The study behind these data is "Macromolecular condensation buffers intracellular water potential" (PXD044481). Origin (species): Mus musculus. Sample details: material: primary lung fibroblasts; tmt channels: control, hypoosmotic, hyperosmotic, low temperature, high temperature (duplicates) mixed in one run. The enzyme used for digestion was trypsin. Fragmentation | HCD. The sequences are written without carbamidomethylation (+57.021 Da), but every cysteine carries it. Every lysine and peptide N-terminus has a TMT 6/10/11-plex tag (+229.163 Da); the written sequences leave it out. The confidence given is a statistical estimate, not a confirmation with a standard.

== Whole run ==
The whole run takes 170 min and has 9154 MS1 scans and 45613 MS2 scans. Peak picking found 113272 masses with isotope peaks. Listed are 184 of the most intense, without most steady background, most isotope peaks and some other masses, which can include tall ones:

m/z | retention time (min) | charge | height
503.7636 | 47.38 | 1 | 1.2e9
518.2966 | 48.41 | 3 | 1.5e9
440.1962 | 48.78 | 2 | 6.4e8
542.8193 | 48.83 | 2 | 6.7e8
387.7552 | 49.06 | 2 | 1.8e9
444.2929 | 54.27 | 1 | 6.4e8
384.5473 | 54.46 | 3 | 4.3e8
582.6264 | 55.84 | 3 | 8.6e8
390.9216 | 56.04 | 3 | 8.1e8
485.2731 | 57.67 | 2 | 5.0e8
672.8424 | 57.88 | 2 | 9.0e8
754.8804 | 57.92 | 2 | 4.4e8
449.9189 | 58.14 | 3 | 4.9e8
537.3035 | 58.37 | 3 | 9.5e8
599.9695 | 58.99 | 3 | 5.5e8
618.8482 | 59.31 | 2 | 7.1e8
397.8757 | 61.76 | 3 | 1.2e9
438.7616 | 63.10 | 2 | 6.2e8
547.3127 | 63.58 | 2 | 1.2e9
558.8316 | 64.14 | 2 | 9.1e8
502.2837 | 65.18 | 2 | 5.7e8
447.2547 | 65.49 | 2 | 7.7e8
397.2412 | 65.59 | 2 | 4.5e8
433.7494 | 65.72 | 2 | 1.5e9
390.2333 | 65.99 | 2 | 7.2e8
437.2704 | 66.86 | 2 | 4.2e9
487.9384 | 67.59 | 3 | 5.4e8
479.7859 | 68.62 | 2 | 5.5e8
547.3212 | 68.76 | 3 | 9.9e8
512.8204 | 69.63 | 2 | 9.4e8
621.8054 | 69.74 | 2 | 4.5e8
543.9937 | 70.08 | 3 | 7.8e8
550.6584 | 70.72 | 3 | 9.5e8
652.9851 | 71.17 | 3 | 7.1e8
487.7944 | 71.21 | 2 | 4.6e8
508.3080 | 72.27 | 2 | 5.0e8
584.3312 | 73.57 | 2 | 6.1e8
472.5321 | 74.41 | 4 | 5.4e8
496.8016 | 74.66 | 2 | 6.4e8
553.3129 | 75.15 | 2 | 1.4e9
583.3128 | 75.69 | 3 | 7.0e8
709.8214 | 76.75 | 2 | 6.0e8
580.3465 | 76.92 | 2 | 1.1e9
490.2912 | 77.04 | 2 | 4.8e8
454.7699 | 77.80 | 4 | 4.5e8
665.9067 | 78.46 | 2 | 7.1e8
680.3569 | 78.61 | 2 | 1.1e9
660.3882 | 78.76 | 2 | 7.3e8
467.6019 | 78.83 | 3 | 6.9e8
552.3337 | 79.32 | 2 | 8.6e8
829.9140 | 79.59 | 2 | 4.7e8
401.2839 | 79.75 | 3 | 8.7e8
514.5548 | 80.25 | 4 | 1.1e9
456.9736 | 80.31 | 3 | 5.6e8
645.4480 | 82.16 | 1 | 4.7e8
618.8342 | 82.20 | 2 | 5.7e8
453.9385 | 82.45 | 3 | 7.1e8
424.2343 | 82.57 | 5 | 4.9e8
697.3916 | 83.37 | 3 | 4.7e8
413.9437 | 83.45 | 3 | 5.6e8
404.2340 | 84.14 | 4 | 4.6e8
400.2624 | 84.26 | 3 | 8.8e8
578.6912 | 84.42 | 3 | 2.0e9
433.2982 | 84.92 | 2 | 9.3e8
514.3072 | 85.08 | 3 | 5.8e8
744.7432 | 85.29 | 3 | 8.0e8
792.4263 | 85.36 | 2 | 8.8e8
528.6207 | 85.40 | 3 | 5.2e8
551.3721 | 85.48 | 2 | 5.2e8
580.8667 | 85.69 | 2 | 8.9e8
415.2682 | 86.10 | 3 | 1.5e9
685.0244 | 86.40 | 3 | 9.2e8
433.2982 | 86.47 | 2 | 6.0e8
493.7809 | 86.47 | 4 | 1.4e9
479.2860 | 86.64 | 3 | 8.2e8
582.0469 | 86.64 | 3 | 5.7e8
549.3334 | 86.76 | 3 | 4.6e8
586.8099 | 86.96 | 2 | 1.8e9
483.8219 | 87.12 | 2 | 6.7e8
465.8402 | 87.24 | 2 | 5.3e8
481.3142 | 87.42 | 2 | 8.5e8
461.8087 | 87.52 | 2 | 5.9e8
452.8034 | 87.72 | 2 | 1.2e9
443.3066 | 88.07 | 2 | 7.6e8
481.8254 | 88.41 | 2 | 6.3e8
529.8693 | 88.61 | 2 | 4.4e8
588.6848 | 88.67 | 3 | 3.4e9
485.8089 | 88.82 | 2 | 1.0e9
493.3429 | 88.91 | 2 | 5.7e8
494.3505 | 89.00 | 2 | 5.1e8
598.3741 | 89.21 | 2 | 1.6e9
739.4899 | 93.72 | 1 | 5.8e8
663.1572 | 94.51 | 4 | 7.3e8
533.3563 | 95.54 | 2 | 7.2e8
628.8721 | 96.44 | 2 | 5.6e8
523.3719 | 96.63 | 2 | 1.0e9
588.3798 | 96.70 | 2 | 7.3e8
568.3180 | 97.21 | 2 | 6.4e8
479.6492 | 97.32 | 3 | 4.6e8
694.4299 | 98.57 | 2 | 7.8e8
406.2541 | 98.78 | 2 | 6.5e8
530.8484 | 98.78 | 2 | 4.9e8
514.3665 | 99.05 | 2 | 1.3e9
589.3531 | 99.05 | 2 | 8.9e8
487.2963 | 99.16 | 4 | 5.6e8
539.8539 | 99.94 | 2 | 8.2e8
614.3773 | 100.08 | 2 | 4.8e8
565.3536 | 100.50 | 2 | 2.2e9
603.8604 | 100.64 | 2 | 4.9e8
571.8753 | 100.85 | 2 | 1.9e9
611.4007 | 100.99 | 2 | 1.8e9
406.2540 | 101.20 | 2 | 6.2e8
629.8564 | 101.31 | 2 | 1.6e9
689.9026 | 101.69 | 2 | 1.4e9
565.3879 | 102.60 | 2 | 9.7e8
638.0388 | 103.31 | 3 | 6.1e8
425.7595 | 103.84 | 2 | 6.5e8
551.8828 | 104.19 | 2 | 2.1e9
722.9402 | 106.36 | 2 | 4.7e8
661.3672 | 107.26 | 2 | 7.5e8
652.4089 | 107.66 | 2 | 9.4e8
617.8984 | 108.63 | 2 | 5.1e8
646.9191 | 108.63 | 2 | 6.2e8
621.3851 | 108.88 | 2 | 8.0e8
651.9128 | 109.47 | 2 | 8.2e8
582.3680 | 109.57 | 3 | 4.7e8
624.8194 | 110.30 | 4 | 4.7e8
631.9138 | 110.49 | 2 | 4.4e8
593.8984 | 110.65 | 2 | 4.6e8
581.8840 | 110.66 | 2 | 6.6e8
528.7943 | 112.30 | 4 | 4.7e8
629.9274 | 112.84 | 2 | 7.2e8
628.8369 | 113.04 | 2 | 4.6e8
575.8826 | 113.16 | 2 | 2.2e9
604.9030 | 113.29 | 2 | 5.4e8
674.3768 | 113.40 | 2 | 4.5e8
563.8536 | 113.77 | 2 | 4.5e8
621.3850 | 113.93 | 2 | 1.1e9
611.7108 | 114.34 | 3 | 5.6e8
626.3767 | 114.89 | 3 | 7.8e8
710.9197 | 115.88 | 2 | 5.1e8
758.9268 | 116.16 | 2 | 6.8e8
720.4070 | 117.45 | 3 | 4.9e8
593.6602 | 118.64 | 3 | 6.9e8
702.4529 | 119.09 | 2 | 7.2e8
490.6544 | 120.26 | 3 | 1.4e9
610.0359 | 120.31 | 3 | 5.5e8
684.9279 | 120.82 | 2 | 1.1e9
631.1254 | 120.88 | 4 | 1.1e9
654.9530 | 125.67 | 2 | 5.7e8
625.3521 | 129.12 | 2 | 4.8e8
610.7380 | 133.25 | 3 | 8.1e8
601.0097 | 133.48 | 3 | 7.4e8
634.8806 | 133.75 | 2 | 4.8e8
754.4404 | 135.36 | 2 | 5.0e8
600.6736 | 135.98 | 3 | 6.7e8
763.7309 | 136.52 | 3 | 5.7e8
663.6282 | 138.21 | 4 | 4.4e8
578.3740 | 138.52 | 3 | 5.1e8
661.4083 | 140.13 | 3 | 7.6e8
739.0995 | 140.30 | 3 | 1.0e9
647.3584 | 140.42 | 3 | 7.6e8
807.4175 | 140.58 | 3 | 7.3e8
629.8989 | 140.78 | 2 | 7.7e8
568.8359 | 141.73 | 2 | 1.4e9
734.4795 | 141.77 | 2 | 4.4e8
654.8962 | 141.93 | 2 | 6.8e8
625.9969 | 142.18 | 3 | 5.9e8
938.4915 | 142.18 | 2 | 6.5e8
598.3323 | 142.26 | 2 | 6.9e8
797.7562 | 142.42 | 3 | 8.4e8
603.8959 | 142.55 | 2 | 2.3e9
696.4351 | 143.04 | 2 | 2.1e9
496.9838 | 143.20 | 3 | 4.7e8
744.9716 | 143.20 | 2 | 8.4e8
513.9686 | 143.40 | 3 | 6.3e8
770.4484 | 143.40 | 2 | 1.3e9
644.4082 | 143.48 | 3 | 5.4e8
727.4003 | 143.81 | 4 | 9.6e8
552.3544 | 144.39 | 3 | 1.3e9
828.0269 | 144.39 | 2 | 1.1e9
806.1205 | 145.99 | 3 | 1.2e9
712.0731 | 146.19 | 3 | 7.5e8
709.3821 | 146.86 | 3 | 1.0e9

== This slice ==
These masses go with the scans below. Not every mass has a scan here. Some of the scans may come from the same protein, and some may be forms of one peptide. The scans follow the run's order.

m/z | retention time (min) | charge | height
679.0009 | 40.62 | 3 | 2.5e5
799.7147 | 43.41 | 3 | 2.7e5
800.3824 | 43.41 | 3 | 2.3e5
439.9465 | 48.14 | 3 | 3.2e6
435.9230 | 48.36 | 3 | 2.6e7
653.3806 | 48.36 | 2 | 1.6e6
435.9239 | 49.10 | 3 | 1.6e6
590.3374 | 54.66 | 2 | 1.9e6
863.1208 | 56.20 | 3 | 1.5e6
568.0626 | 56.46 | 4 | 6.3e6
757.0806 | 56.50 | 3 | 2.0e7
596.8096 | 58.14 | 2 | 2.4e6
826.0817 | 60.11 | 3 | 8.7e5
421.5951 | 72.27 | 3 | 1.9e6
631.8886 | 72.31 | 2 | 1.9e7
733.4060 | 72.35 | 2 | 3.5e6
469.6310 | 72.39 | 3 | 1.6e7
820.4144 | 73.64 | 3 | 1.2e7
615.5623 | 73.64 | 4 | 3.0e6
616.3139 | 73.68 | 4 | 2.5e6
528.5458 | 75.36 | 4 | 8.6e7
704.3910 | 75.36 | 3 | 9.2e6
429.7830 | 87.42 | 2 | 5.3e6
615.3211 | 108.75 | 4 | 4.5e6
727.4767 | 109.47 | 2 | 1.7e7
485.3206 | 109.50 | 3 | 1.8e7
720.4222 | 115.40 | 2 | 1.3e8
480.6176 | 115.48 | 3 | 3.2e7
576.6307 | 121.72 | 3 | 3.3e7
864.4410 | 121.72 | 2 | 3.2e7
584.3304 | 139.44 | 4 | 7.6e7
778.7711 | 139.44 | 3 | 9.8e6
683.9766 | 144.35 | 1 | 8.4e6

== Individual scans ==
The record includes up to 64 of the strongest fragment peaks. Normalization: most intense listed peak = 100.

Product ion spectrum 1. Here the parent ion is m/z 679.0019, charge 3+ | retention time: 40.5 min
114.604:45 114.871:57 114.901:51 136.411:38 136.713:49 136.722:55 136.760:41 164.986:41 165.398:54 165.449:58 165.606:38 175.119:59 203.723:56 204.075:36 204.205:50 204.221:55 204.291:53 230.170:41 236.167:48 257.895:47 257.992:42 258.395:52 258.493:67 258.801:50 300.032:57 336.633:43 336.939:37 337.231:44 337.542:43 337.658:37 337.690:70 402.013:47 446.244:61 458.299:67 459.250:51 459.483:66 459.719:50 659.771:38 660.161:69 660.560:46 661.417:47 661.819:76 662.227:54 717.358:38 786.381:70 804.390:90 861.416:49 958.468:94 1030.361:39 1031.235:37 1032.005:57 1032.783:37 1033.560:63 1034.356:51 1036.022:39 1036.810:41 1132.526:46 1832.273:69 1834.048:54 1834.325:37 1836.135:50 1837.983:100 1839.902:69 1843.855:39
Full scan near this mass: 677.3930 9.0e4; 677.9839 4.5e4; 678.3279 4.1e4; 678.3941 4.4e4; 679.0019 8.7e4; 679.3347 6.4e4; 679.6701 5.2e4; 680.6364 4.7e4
Ions assigned: 175.119 = y1, 230.170 = intact tag, 446.244 = b2, 717.358 = b5, 786.381 = b6-H2O, 804.390 = b6, 861.416 = y8, 958.468 = y9, 1132.526 = y11, 1843.855 = b17-NH3
Hits:
* DTPSSSVSSPNGNTSVNR [85%]

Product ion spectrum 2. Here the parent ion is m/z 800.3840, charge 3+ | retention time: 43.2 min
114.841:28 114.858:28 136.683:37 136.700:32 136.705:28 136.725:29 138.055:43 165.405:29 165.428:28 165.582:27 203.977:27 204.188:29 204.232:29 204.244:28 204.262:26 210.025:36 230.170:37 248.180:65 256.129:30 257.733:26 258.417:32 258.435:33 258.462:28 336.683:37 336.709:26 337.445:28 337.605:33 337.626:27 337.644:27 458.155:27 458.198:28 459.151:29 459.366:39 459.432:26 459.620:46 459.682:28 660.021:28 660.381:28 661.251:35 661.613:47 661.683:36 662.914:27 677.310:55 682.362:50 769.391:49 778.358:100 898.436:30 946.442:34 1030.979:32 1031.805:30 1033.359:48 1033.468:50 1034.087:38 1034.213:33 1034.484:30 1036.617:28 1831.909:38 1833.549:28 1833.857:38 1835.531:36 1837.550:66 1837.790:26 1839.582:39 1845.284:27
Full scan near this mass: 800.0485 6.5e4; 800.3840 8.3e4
Ions assigned: 230.170 = intact tag, 677.310 = b4, 682.362 = y6, 769.391 = y7, 778.358 = b5, 898.436 = y8, 946.442 = b7, 1033.468 = b8
Hits:
* ASCETPASPSGPQESPSVHSR with an M+2 precursor [90%]

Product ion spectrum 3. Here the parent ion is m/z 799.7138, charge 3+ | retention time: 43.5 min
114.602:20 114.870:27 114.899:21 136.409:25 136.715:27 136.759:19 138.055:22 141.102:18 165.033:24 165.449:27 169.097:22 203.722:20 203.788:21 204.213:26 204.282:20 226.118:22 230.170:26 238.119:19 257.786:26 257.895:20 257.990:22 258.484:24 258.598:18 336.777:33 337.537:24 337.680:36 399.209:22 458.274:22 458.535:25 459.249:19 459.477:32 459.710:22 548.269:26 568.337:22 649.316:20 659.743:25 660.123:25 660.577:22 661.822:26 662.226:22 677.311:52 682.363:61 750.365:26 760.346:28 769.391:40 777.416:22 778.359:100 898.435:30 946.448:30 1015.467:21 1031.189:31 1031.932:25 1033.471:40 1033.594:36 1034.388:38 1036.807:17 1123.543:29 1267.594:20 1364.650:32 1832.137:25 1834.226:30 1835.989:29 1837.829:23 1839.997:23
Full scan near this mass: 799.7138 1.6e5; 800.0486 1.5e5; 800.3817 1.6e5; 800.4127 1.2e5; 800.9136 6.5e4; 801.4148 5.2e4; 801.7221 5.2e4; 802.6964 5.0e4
Ions assigned: 230.170 = intact tag, 399.209 = y3, 548.269 = b3, 649.316 = a4, 677.311 = b4, 682.363 = y6, 750.365 = a5, 760.346 = b5-H2O, 769.391 = y7, 778.359 = b5, 898.435 = y8, 946.448 = b7, 1015.467 = b8-H2O, 1033.471 = b8, 1123.543 = y10, 1267.594 = y12, 1364.650 = y13
Hits:
* ASCETPASPSGPQESPSVHSR [99%]

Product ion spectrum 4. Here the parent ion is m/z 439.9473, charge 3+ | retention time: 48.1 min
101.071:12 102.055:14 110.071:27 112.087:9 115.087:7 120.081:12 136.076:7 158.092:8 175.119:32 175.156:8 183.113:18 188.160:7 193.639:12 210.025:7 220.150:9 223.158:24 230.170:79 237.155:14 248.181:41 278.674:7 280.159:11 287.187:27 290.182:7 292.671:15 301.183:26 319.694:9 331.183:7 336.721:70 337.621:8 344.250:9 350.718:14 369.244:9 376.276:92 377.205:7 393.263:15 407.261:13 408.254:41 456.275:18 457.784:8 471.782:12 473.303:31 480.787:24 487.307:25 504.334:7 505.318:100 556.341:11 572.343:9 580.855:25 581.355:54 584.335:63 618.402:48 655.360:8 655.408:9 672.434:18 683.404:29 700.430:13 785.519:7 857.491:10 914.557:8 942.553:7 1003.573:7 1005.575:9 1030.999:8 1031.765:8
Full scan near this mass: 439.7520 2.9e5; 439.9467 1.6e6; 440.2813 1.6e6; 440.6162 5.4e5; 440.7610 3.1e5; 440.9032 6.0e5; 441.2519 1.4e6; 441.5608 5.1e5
Ions assigned: 101.071 = imm. Q, 102.055 = imm. E, 112.087 = imm. R-NH3, 193.639 = b1++, 230.170 = intact tag, 237.155 = b2++, 292.671 = b3-NH3++, 301.183 = b3++, 350.718 = b4++, 376.276 = y1, 407.261 = b5++, 456.275 = b2-NH3, 471.782 = b6++, 473.303 = b2, 487.307 = y2-H2O, 505.318 = y2, 584.335 = b3-NH3, 618.402 = y3, 672.434 = a4, 683.404 = b4-NH3, 700.430 = b4, 914.557 = y6-H2O, 942.553 = b6
Hits:
* RSQVIEK [99%]

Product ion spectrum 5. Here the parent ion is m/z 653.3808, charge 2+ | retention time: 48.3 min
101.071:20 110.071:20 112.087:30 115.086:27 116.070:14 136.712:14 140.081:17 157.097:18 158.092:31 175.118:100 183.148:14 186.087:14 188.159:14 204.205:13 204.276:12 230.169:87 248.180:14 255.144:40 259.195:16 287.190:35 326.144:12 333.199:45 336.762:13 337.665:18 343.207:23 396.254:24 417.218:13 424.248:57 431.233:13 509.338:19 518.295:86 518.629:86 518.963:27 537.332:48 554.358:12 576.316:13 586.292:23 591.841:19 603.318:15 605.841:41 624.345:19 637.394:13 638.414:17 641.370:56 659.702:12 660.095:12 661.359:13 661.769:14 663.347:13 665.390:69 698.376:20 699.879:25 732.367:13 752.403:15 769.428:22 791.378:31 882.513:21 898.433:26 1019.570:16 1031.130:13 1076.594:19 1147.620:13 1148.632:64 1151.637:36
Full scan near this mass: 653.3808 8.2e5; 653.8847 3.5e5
Ions assigned: 101.071 = imm. Q, 110.071 = imm. H, 112.087 = imm. R-NH3, 158.092 = y1-NH3, 175.118 = y1, 230.169 = intact tag, 259.195 = a1, 287.190 = b1, 396.254 = a2, 424.248 = b2, 431.233 = y4, 509.338 = a3, 537.332 = b3, 624.345 = y6-NH3, 637.394 = a4, 641.370 = y6, 665.390 = b4, 752.403 = y7-NH3, 769.428 = y7, 882.513 = y8, 1019.570 = y9
Hits:
* GHLQPLAGQR [99%]

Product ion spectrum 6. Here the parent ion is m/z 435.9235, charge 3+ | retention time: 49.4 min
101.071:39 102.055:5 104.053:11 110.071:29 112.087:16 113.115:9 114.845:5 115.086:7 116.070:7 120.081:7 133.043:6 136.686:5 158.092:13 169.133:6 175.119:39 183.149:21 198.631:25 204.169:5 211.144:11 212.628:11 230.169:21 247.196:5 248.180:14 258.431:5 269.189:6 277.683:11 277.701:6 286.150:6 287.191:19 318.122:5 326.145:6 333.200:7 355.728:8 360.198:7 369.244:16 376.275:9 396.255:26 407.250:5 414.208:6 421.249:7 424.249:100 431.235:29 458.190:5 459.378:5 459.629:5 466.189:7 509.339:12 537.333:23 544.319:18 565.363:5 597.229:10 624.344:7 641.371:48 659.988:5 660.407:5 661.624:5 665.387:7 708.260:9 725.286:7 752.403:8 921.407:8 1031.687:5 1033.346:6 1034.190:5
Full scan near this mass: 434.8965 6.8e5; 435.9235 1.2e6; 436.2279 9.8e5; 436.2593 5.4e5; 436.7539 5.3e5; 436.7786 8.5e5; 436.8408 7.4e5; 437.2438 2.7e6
The same neutral mass as scan 5, in a different charge state. The peaks in common include scan 5's b1, b2, b3, b4, y1, y4 and y6.
Ions assigned: 101.071 = imm. Q, 110.071 = imm. H, 112.087 = imm. R-NH3, 158.092 = y1-NH3, 175.119 = y1, 183.149 = PL-CO internal, 211.144 = PL internal, 212.628 = b2++, 230.169 = intact tag, 286.150 = y2-NH3, 287.191 = b1, 333.200 = b4++, 360.198 = y3, 396.255 = a2, 414.208 = y4-NH3, 424.249 = b2, 431.235 = y4, 509.339 = a3, 537.333 = b3, 544.319 = y5, 624.344 = y6-NH3, 641.371 = y6, 665.387 = b4, 752.403 = y7-NH3
Hits:
* GHLQPLAGQR [99%]
Another precursor seems to contribute: RPVQMMCR [z=3] - 466.189 = y3, 597.229 = y4, 725.286 = y5, 921.407 = y7

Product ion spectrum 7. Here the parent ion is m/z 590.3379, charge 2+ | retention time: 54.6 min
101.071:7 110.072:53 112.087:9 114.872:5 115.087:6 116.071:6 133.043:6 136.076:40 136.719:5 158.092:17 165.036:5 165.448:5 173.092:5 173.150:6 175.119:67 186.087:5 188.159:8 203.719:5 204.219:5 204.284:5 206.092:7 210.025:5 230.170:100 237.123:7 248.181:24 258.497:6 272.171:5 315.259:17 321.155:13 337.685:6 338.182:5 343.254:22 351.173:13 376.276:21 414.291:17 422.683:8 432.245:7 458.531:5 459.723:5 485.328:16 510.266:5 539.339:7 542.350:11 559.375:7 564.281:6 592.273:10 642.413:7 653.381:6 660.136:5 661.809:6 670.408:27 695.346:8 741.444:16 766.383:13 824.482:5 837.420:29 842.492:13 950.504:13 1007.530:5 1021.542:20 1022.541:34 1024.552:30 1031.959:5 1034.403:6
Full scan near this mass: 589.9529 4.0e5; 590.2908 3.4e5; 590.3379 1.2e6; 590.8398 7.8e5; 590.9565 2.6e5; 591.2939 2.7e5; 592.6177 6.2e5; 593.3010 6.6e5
Ions assigned: 101.071 = imm. Q, 112.087 = imm. R-NH3, 136.076 = imm. Y, 158.092 = y1-NH3, 175.119 = y1, 230.170 = intact tag, 315.259 = a1, 321.155 = y2-NH3, 338.182 = y2, 343.254 = b1, 414.291 = b2, 485.328 = b3, 510.266 = y4, 542.350 = b4, 642.413 = a5, 653.381 = b5-NH3, 670.408 = b5, 695.346 = y6, 741.444 = b6, 766.383 = y7, 824.482 = b7-H2O, 837.420 = y8, 842.492 = b7
Hits:
* LAAGQATYR [99%]

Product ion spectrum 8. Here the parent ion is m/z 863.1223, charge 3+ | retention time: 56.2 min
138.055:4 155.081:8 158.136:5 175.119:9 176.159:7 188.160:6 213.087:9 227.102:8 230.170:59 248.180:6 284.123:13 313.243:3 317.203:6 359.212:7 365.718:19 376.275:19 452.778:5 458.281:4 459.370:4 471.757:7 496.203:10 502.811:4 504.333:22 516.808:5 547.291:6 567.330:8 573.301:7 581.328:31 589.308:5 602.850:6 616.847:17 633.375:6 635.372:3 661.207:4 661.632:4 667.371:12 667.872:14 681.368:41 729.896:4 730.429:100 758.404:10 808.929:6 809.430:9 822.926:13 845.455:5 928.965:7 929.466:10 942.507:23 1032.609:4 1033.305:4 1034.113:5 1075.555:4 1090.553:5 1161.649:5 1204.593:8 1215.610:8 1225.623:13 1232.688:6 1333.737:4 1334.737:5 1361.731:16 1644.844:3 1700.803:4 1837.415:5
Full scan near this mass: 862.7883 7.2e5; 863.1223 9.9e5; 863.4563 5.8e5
Ions assigned: 155.081 = PG internal, 213.087 = PD internal, 227.102 = EP internal, 230.170 = intact tag, 284.123 = EPG internal, 317.203 = b1, 365.718 = y4++, 376.275 = y1, 452.778 = b4++, 471.757 = y6++, 496.203 = PGEPD internal, 504.333 = y2, 516.808 = b5++, 547.291 = b3, 581.328 = b6++, 616.847 = b7++, 633.375 = y3, 681.368 = b8++, 729.896 = b9++, 730.429 = y4, 758.404 = b10++, 822.926 = b11++, 845.455 = y5, 928.965 = b13++, 929.466 = b13++ M+1, 942.507 = y6, 1032.609 = b5, 1161.649 = b6, 1225.623 = y9, 1232.688 = b7, 1333.737 = a8, 1334.737 = a8 M+1, 1361.731 = b8, 1644.844 = b11
Hits:
* STEKQEAEPGEPDPEQK with an M+1 precursor [99%]

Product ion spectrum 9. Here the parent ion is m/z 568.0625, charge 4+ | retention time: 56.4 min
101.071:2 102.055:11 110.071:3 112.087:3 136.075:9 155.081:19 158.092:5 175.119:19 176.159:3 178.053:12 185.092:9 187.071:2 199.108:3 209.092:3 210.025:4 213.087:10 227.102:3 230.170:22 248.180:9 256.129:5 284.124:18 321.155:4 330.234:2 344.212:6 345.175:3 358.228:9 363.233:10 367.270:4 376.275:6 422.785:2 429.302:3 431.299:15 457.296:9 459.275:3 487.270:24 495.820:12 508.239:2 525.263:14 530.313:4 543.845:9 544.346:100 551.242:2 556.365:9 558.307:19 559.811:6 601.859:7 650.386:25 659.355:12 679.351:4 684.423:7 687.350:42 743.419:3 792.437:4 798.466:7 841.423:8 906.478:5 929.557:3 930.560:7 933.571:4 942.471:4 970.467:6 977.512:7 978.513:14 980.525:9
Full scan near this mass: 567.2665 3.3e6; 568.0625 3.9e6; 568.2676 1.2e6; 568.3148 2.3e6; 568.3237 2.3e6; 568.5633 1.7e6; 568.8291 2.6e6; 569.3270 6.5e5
Ions assigned: 101.071 = imm. Q, 102.055 = imm. E, 155.081 = PG internal, 185.092 = PD-CO internal, 187.071 = GE internal, 199.108 = EP-CO internal, 209.092 = EP-H2O internal, 213.087 = PD internal, 227.102 = EP internal, 230.170 = intact tag, 284.124 = EPG internal, 330.234 = a1, 358.228 = b1, 363.233 = y5+++, 367.270 = y2++, 376.275 = y1, 422.785 = y3-NH3++, 431.299 = y3++, 459.275 = a2, 487.270 = b2, 495.820 = y4++, 530.313 = a3, 544.346 = y5++, 558.307 = b3, 601.859 = y6++, 650.386 = y7++, 659.355 = a4, 687.350 = b4, 743.419 = y9++, 841.423 = b6, 942.471 = a7, 970.467 = b7
Hits:
* QEAEPGEPDPEQKK [99%]
Another precursor seems to contribute: NIVQNYR [z=2] - 175.119 = y1, 457.296 = b2, 556.365 = b3, 679.351 = y5, 684.423 = b4, 792.437 = y6, 798.466 = b5

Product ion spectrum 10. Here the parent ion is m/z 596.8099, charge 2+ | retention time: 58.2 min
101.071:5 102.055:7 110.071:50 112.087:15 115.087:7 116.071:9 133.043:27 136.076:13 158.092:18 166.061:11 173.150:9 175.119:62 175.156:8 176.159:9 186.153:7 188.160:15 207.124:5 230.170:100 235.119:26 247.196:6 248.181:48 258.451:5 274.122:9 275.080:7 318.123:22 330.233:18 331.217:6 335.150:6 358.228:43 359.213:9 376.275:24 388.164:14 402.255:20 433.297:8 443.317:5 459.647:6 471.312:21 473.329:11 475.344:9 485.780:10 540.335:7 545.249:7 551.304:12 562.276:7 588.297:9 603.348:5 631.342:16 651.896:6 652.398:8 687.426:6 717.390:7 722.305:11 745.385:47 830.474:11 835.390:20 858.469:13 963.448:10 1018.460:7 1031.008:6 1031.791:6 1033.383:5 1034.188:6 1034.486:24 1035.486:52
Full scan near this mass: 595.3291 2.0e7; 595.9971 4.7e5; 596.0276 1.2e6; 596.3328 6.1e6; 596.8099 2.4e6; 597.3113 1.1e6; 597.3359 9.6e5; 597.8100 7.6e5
Ions assigned: 101.071 = imm. Q, 112.087 = imm. R-NH3, 133.043 = imm. C(cam), 158.092 = y1-NH3, 175.119 = y1, 230.170 = intact tag, 318.123 = y2-NH3, 330.233 = a1, 335.150 = y2, 358.228 = b1, 388.164 = LCN internal, 443.317 = a2, 471.312 = b2, 545.249 = y4-NH3, 562.276 = y4, 588.297 = precursor-NH3++, 603.348 = a3, 631.342 = b3, 717.390 = a4, 722.305 = y5, 745.385 = b4, 830.474 = a5, 835.390 = y6, 858.469 = b5
Hits:
* QLCNLCR [99%]

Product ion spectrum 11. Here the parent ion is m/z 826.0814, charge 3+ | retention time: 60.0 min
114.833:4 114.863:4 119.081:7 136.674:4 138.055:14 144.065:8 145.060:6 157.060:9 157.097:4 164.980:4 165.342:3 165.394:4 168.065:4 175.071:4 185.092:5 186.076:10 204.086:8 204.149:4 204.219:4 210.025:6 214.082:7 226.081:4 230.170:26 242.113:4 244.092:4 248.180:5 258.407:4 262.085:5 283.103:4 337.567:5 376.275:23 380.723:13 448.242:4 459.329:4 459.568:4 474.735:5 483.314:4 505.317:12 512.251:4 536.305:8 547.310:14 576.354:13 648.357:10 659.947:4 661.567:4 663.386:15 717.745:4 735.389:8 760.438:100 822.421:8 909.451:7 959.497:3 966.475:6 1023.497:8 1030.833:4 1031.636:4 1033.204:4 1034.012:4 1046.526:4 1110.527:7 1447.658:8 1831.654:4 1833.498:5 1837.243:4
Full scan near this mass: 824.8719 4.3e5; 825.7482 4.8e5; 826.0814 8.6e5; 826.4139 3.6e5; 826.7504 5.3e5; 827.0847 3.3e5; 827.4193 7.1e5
Ions assigned: 145.060 = SG internal, 157.060 = SS-H2O internal, 157.097 = PS-CO internal, 175.071 = SS internal, 185.092 = PS internal, 230.170 = intact tag, 376.275 = y1, 380.723 = y5++, 448.242 = b2, 483.314 = b3-CH4SO, 505.317 = y2, 547.310 = b3, 576.354 = y3, 648.357 = b4, 663.386 = y4, 735.389 = b5, 760.438 = y5, 822.421 = b6, 909.451 = b7, 959.497 = b9-CH4SO, 966.475 = b8, 1023.497 = b9, 1046.526 = b10-CH4SO, 1110.527 = b10
Hits:
* M(+15.99)AVTSSSGGSSGSSSSIPSAEK with an M+1 precursor [99%]

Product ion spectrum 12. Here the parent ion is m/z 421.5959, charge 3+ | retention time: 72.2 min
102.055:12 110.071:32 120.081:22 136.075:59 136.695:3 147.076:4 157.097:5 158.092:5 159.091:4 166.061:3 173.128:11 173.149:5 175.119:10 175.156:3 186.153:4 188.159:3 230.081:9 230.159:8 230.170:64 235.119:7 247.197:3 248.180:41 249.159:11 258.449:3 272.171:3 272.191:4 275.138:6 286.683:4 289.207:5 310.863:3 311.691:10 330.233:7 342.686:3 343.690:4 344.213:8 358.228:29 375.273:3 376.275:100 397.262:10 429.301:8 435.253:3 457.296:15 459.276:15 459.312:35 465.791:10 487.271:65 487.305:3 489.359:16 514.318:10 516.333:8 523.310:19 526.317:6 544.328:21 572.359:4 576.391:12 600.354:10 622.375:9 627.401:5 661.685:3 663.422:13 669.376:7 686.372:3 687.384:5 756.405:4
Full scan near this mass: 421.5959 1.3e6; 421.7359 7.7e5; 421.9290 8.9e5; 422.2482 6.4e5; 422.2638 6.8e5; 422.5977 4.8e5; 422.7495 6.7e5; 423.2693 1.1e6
Ions assigned: 102.055 = imm. E, 230.170 = intact tag, 330.233 = a1, 358.228 = b1, 376.275 = y1, 459.276 = a2, 487.271 = b2, 489.359 = y2, 572.359 = a3, 576.391 = y3, 600.354 = b3, 663.422 = y4, 669.376 = b4-H2O, 687.384 = b4, 756.405 = b5-H2O
Hits:
* QEISSLK [90%]
* QELSSLK [5%]

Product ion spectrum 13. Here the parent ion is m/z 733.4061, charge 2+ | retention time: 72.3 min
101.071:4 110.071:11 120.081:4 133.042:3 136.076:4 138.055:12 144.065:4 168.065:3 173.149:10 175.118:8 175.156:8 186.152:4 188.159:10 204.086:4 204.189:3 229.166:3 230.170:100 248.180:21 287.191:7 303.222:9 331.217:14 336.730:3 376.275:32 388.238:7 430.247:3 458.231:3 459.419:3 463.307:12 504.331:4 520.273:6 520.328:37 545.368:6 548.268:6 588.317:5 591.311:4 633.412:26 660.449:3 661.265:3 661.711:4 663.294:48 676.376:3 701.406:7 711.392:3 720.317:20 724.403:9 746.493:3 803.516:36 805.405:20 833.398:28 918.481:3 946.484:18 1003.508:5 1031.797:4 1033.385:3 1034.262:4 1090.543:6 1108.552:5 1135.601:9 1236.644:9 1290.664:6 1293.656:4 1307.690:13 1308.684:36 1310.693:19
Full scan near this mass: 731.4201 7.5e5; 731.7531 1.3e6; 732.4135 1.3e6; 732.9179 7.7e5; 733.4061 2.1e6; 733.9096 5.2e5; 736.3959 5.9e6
Ions assigned: 133.042 = imm. C(cam), 230.170 = intact tag, 303.222 = a1, 331.217 = b1, 376.275 = y1, 388.238 = b2, 463.307 = y2, 520.273 = a3, 520.328 = y3, 548.268 = b3, 633.412 = y4, 663.294 = b4, 720.317 = b5, 724.403 = precursor-H2O++, 746.493 = y5, 803.516 = y6, 805.405 = a6, 833.398 = b6, 946.484 = b7, 1003.508 = b8, 1090.543 = b9, 1135.601 = y9
Hits:
* TGCDGIIGSK [99%]

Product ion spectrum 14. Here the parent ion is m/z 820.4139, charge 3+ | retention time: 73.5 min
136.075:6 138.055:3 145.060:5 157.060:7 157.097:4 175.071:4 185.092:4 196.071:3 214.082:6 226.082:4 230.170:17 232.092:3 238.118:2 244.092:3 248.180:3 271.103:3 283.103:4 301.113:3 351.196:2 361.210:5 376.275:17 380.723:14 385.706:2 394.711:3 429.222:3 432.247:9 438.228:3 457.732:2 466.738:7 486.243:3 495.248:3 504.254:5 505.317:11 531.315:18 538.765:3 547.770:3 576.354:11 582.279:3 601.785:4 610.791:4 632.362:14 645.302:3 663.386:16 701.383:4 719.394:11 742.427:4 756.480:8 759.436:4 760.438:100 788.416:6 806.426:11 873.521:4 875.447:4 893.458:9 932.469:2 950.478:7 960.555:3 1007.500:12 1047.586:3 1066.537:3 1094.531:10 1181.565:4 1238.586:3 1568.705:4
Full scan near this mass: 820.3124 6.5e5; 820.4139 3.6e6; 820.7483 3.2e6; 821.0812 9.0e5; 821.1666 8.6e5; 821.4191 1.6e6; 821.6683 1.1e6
Ions assigned: 145.060 = SG internal, 157.060 = SS-H2O internal, 157.097 = PS-CO internal, 175.071 = SS internal, 185.092 = PS internal, 214.082 = SSG-H2O internal, 230.170 = intact tag, 232.092 = SSG internal, 361.210 = b1, 376.275 = y1, 380.723 = y5++, 432.247 = b2, 505.317 = y2, 531.315 = b3, 576.354 = y3, 632.362 = b4, 663.386 = y4, 701.383 = b5-H2O, 719.394 = b5, 742.427 = y5-H2O, 760.438 = y5, 788.416 = b6-H2O, 806.426 = b6, 873.521 = y6, 875.447 = b7-H2O, 893.458 = b7, 932.469 = b8-H2O, 950.478 = b8, 960.555 = y7, 1007.500 = b9, 1047.586 = y8, 1066.537 = a10, 1094.531 = b10, 1181.565 = b11, 1238.586 = b12, 1568.705 = b16-H2O
Hits:
* MAVTSSSGGSSGSSSSIPSAEK [99%]

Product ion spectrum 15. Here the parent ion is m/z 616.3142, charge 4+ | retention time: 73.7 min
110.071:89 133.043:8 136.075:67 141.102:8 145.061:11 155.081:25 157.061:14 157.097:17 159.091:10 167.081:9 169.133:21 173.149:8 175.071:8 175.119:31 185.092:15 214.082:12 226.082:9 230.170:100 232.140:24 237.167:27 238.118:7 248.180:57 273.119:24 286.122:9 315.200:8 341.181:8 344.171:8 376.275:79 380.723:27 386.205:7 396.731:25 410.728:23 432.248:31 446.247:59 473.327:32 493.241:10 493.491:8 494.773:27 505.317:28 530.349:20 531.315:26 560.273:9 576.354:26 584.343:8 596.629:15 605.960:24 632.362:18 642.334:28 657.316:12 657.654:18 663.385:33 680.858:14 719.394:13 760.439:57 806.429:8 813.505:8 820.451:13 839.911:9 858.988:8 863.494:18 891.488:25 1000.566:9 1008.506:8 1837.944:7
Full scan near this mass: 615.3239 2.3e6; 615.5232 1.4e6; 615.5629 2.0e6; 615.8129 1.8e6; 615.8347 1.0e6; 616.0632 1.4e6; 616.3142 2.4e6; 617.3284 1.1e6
Ions assigned: 230.170 = intact tag, 376.275 = y1, 380.723 = y5++, 432.248 = b2, 505.317 = y2, 531.315 = b3, 576.354 = y3, 632.362 = b4, 663.385 = y4, 719.394 = b5, 760.439 = y5, 806.429 = b6
Hits:
* MAVTSSSGGSSGSSSSIPSAEK with an M+3 precursor [90%]

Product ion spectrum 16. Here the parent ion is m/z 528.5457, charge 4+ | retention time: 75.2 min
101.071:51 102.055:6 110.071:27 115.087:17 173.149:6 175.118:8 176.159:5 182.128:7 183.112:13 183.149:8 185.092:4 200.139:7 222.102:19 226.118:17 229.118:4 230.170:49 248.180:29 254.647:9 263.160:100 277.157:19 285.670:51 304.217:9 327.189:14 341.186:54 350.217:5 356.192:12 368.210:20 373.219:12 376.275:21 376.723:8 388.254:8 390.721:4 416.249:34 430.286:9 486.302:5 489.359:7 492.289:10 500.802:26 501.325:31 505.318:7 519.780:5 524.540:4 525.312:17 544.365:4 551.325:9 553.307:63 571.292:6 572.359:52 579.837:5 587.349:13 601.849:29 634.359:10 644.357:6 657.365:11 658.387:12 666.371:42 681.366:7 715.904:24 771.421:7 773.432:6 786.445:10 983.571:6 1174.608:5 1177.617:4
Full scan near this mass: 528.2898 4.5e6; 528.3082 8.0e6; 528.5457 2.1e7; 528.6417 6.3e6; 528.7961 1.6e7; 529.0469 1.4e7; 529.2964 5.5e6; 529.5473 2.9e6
Ions assigned: 101.071 = imm. Q, 102.055 = imm. E, 110.071 = imm. H, 230.170 = intact tag, 277.157 = b2++, 341.186 = b3++, 376.275 = y1, 388.254 = a1, 390.721 = b4++, 416.249 = b1, 492.289 = y6-NH3++, 500.802 = y6++, 505.318 = y2, 525.312 = a2, 551.325 = y7++, 553.307 = b2, 601.849 = y8++, 634.359 = y3, 657.365 = y9-H2O++, 666.371 = y9++, 681.366 = b3, 715.904 = y10++, 771.421 = y11-NH3++, 773.432 = y4-NH3, 983.571 = y6-NH3
Hits:
* WHQVETTPLREEK [99%]
Another precursor seems to contribute: SLAAPQQATLPTR [z=3] - 175.118 = y1, 373.219 = y3, 430.286 = b2, 486.302 = y4, 501.325 = b3, 572.359 = b4, 587.349 = y5, 658.387 = y6, 786.445 = y7

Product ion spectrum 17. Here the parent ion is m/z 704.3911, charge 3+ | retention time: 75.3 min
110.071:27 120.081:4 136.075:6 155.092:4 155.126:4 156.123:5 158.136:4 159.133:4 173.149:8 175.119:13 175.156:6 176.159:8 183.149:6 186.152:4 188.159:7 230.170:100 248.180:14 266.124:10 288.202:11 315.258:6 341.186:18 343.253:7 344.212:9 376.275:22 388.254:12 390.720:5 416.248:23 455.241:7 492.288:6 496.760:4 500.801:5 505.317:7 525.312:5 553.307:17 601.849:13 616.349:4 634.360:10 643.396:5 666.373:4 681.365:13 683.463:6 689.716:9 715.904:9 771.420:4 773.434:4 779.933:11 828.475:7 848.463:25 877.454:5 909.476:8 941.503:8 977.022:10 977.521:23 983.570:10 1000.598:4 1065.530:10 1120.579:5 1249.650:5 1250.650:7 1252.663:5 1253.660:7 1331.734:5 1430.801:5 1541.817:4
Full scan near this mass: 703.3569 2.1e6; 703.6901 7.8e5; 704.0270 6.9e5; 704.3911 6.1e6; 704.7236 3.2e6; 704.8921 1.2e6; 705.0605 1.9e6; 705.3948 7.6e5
Same neutral mass as scan 16, in a different charge state and at about the same time. Recurring here: scan 16's b4++, y1, y2, y3, y6++, y8++, y9++ and y10++.
Ions assigned: 110.071 = imm. H, 230.170 = intact tag, 266.124 = HQ internal, 341.186 = b3++, 376.275 = y1, 388.254 = a1, 390.720 = b4++, 416.248 = b1, 455.241 = b5++, 492.288 = y6-NH3++, 496.760 = b6-H2O++, 500.801 = y6++, 505.317 = y2, 525.312 = a2, 553.307 = b2, 601.849 = y8++, 616.349 = y3-H2O, 634.360 = y3, 666.373 = y9++, 681.365 = b3, 715.904 = y10++, 771.420 = y11-NH3++, 773.434 = y4-NH3, 779.933 = y11++, 848.463 = y12++, 909.476 = b5, 983.570 = y6-NH3, 1000.598 = y6, 1331.734 = y9, 1430.801 = y10
Hits:
* WHQVETTPLREEK [99%]

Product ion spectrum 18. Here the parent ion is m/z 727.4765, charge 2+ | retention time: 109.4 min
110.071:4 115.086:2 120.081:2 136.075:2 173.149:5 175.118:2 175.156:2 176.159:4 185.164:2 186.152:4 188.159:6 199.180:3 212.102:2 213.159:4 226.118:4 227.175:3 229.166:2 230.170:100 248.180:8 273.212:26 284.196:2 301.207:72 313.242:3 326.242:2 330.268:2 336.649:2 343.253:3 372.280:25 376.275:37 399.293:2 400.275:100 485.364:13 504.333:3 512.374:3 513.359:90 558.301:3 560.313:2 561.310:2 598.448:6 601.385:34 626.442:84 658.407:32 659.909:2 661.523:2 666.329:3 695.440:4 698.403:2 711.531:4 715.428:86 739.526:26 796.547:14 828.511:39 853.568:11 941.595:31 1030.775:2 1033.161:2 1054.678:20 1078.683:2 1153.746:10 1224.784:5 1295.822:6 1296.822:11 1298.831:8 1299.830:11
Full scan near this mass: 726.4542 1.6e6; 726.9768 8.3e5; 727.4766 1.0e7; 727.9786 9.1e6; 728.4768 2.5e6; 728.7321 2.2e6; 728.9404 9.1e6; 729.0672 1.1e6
Ions assigned: 185.164 = VI-CO internal, 199.180 = IL-CO internal, 212.102 = GGP internal, 213.159 = VI internal, 226.118 = PQ internal, 227.175 = IL internal, 230.170 = intact tag, 273.212 = a1, 284.196 = LIG internal, 301.207 = b1, 326.242 = VIL internal, 372.280 = a2, 376.275 = y1, 400.275 = b2, 485.364 = a3, 504.333 = y2, 513.359 = b3, 598.448 = a4, 601.385 = y3, 626.442 = b4, 658.407 = y4, 698.403 = y5-NH3, 711.531 = a5, 715.428 = y5, 739.526 = b5, 796.547 = b6, 828.511 = y6, 853.568 = b7, 941.595 = y7, 1054.678 = y8, 1078.683 = b9, 1153.746 = y9
Hits:
* AVILIGGPQK [99%]

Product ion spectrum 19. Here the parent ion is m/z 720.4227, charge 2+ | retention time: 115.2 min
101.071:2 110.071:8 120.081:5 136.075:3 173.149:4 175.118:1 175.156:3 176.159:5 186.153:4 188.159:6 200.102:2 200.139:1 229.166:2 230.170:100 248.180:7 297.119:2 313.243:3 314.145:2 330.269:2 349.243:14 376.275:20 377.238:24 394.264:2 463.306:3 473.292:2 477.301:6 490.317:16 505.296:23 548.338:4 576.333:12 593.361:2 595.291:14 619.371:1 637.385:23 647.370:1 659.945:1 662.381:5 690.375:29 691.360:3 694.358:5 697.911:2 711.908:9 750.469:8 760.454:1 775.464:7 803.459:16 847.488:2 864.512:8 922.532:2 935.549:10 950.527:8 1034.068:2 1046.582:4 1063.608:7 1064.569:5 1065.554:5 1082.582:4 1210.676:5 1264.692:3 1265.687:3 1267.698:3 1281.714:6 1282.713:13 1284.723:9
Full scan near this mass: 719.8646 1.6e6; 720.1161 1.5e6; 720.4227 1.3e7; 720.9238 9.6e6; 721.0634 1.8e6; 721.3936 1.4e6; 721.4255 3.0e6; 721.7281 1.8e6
Ions assigned: 101.071 = imm. Q, 120.081 = imm. F, 200.102 = QA internal, 230.170 = intact tag, 314.145 = QAN internal, 349.243 = a1, 376.275 = y1, 377.238 = b1, 473.292 = y2-NH3, 477.301 = a2, 490.317 = y2, 505.296 = b2, 548.338 = a3, 576.333 = b3, 619.371 = y3-H2O, 637.385 = y3, 662.381 = a4, 690.375 = b4, 711.908 = precursor-NH3++, 750.469 = y4, 775.464 = a5, 803.459 = b5, 847.488 = y5-NH3, 864.512 = y5, 922.532 = a6, 935.549 = y6, 950.527 = b6, 1063.608 = y7, 1064.569 = b7
Hits:
* FQANIFNK [99%]

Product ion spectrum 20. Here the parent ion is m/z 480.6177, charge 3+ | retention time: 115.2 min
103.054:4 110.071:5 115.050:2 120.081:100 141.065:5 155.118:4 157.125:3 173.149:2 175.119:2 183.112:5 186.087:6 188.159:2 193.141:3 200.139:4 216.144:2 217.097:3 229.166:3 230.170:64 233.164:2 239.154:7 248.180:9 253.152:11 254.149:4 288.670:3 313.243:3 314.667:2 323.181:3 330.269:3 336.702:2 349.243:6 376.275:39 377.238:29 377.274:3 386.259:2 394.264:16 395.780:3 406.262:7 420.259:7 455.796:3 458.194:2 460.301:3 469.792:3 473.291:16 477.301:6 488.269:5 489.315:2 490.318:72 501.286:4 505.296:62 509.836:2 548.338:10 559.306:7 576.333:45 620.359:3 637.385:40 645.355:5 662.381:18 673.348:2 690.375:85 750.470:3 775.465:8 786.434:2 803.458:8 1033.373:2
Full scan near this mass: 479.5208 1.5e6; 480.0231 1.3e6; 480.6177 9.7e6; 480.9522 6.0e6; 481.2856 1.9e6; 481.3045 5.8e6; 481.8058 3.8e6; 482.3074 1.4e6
The same neutral mass as scan 19, at another charge and at about the same time. The peaks in common include that scan's b2, b3, b4, b5, y1, y2, y3 and y4.
Ions assigned: 120.081 = imm. F, 186.087 = AN internal, 230.170 = intact tag, 349.243 = a1, 376.275 = y1, 377.238 = b1, 473.291 = y2-NH3, 477.301 = a2, 488.269 = b2-NH3, 490.318 = y2, 505.296 = b2, 548.338 = a3, 559.306 = b3-NH3, 576.333 = b3, 620.359 = y3-NH3, 637.385 = y3, 662.381 = a4, 673.348 = b4-NH3, 690.375 = b4, 750.470 = y4, 775.465 = a5, 786.434 = b5-NH3, 803.458 = b5
Hits:
* FQANIFNK [99%]

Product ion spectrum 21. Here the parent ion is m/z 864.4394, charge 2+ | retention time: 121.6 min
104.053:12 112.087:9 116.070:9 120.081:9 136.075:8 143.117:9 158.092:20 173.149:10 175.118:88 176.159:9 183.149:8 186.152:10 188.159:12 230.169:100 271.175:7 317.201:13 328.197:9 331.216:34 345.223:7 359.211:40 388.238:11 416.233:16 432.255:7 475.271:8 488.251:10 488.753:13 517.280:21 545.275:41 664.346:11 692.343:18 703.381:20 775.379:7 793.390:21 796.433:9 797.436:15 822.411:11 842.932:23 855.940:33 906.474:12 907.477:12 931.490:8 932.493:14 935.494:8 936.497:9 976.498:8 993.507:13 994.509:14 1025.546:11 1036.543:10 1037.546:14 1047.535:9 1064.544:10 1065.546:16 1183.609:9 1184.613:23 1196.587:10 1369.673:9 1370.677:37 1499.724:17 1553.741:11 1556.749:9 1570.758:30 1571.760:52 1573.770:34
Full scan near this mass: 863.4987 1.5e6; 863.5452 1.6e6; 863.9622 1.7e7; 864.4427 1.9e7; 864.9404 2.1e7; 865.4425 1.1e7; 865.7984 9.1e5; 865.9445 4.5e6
Ions assigned: 104.053 = imm. M, 112.087 = imm. R-NH3, 120.081 = imm. F, 158.092 = y1-NH3, 175.118 = y1, 230.169 = intact tag, 271.175 = y2-NH3, 328.197 = y3-NH3, 331.216 = a1, 345.223 = y3, 359.211 = b1, 388.238 = a2, 416.233 = b2, 432.255 = y4, 517.280 = a3, 545.275 = b3, 664.346 = y6, 692.343 = b4, 775.379 = b5-H2O, 793.390 = b5, 822.411 = y8, 906.474 = b6, 907.477 = b6 M+1, 935.494 = y9, 936.497 = y9 M+1, 993.507 = b7, 994.509 = b7 M+1, 1036.543 = y10, 1064.544 = b8, 1183.609 = y11, 1369.673 = y13
Hits:
* EGEFTLSAMTSGIR [90%]

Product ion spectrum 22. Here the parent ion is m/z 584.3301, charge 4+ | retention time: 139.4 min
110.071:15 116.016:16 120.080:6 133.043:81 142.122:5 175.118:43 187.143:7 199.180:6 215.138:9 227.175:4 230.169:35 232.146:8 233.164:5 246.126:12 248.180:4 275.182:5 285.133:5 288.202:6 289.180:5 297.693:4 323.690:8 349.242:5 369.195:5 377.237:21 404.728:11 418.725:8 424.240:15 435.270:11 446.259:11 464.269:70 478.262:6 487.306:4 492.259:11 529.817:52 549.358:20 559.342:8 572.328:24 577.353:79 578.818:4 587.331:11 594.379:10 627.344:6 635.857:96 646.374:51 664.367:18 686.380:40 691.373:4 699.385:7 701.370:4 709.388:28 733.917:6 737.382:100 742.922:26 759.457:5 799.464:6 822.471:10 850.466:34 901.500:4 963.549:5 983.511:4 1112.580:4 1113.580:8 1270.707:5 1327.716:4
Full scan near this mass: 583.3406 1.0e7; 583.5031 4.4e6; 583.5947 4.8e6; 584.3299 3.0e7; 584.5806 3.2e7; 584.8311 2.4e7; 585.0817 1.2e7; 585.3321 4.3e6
Ions assigned: 110.071 = imm. H, 120.080 = imm. F, 133.043 = imm. C(cam), 175.118 = y1, 187.143 = LT-CO internal, 199.180 = IL-CO internal, 215.138 = LT internal, 227.175 = IL internal, 230.169 = intact tag, 285.133 = HF internal, 288.202 = y2, 349.242 = a1, 377.237 = b1, 424.240 = y8+++, 435.270 = y3, 446.259 = b2-H2O, 464.269 = b2, 487.306 = KE internal, 529.817 = y6++, 549.358 = a3, 559.342 = b3-H2O, 572.328 = y4, 577.353 = b3, 578.818 = y7-NH3++, 587.331 = y7++, 627.344 = y8-NH3++, 635.857 = y8++, 686.380 = y9++, 699.385 = PDKE internal, 701.370 = y5, 709.388 = a4, 733.917 = y10-H2O++, 737.382 = b4, 742.922 = y10++, 799.464 = y11++, 822.471 = a5, 850.466 = b5, 963.549 = b6, 983.511 = PDKEHF internal, 1270.707 = y8
Hits:
* FSLCILTPDKEHFIR [99%]

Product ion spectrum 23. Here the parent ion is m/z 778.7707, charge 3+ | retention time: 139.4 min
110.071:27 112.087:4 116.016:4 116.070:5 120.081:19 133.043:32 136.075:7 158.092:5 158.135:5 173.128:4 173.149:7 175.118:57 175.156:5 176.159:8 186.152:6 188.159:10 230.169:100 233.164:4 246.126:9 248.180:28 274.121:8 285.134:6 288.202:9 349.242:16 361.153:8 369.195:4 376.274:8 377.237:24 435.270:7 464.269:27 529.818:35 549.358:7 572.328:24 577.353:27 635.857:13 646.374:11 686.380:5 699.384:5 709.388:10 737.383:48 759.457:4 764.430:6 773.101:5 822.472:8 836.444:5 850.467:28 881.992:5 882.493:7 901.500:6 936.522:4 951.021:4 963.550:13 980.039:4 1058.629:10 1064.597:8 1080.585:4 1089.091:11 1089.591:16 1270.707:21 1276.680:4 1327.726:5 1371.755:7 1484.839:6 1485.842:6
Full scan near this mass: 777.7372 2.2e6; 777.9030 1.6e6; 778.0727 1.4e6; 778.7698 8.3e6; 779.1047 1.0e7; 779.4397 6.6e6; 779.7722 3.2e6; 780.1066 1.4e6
Same neutral mass as scan 22, at another charge and at about the same time. Recurring here: scan 22's y1, y2, y3, y4, y6++, y8, y8++ and y9++.
Ions assigned: 110.071 = imm. H, 112.087 = imm. R-NH3, 120.081 = imm. F, 133.043 = imm. C(cam), 158.092 = y1-NH3, 175.118 = y1, 230.169 = intact tag, 246.126 = LC-CO internal, 274.121 = LC internal, 285.134 = HF internal, 288.202 = y2, 349.242 = a1, 361.153 = SLC internal, 377.237 = b1, 435.270 = y3, 464.269 = b2, 529.818 = y6++, 549.358 = a3, 572.328 = y4, 577.353 = b3, 635.857 = y8++, 686.380 = y9++, 699.384 = PDKE internal, 709.388 = a4, 737.383 = b4, 773.101 = precursor-NH3+++, 822.472 = a5, 836.444 = PDKEH internal, 850.467 = b5, 881.992 = b11++, 882.493 = b11++ M+1, 963.550 = b6, 1058.629 = y6, 1064.597 = b7, 1270.707 = y8, 1276.680 = b9, 1371.755 = y9, 1484.839 = y10, 1485.842 = y10 M+1
Hits:
* FSLCILTPDKEHFIR [99%]

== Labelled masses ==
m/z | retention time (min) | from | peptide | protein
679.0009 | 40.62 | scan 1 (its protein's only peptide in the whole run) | DTPSSSVSSPNGNTSVNR | Usp42 (rests on one peptide)
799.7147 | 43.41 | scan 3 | ASCETPASPSGPQESPSVHSR | Adamts5
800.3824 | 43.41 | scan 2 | ASCETPASPSGPQESPSVHSR with an M+2 precursor | Adamts5
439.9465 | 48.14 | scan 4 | RSQVIEK | Mprip
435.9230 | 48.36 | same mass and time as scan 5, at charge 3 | GHLQPLAGQR | Adamts5
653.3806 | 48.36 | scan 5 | GHLQPLAGQR | Adamts5
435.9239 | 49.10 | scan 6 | GHLQPLAGQR | Adamts5
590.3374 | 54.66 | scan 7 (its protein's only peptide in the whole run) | LAAGQATYR | Kat14 (rests on one peptide)
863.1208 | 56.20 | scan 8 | STEKQEAEPGEPDPEQK with an M+1 precursor | Mprip
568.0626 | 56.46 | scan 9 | QEAEPGEPDPEQKK | Mprip
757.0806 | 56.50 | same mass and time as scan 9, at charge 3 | QEAEPGEPDPEQKK | Mprip
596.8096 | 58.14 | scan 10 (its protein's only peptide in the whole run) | QLCNLCR | Mtx3 (rests on one peptide)
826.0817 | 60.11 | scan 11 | M(+15.99)AVTSSSGGSSGSSSSIPSAEK with an M+1 precursor | Mprip
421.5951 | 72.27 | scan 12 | QEISSLK | Mprip (or a close relative)
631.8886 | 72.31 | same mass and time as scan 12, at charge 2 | QEISSLK | Mprip (or a close relative)
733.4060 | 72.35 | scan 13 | TGCDGIIGSK | Adamts5
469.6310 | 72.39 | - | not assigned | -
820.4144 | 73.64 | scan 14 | MAVTSSSGGSSGSSSSIPSAEK | Mprip
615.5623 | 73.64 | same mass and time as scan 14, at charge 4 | MAVTSSSGGSSGSSSSIPSAEK | Mprip
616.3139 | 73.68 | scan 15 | MAVTSSSGGSSGSSSSIPSAEK with an M+3 precursor | Mprip
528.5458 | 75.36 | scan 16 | WHQVETTPLREEK | Mprip
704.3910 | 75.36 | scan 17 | WHQVETTPLREEK | Mprip
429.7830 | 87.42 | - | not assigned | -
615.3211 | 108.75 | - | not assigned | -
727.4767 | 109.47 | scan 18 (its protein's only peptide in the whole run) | AVILIGGPQK | Gmppa (rests on one peptide)
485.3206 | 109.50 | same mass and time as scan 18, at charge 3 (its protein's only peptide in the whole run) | AVILIGGPQK | Gmppa (rests on one peptide)
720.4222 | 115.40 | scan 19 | FQANIFNK | Mprip
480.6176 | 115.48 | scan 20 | FQANIFNK | Mprip
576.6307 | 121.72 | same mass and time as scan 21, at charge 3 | EGEFTLSAMTSGIR | Mprip
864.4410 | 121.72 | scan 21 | EGEFTLSAMTSGIR | Mprip
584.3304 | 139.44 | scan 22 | FSLCILTPDKEHFIR | Mprip
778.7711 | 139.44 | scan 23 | FSLCILTPDKEHFIR | Mprip
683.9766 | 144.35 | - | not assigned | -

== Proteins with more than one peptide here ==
- Scans 2, 3, 5, 6 and 13: 3 peptides of A disintegrin and metalloproteinase with thrombospondin motifs 5 (Adamts5, Q9R001). These scans cover residues 60-69, 207-227 and 706-715 of its 930 residues.
- Scans 4, 8, 9, 11, 12, 14, 15, 16, 17, 19, 20, 21, 22 and 23: 9 peptides of Myosin phosphatase Rho-interacting protein (Mprip, P97434). These scans cover residues 12-19, 117-131, 175-196, 300-306, 457-470, 509-526, 639-651 and 917-923 of its 1024 residues. 1 of the peptides could also come from a close relative.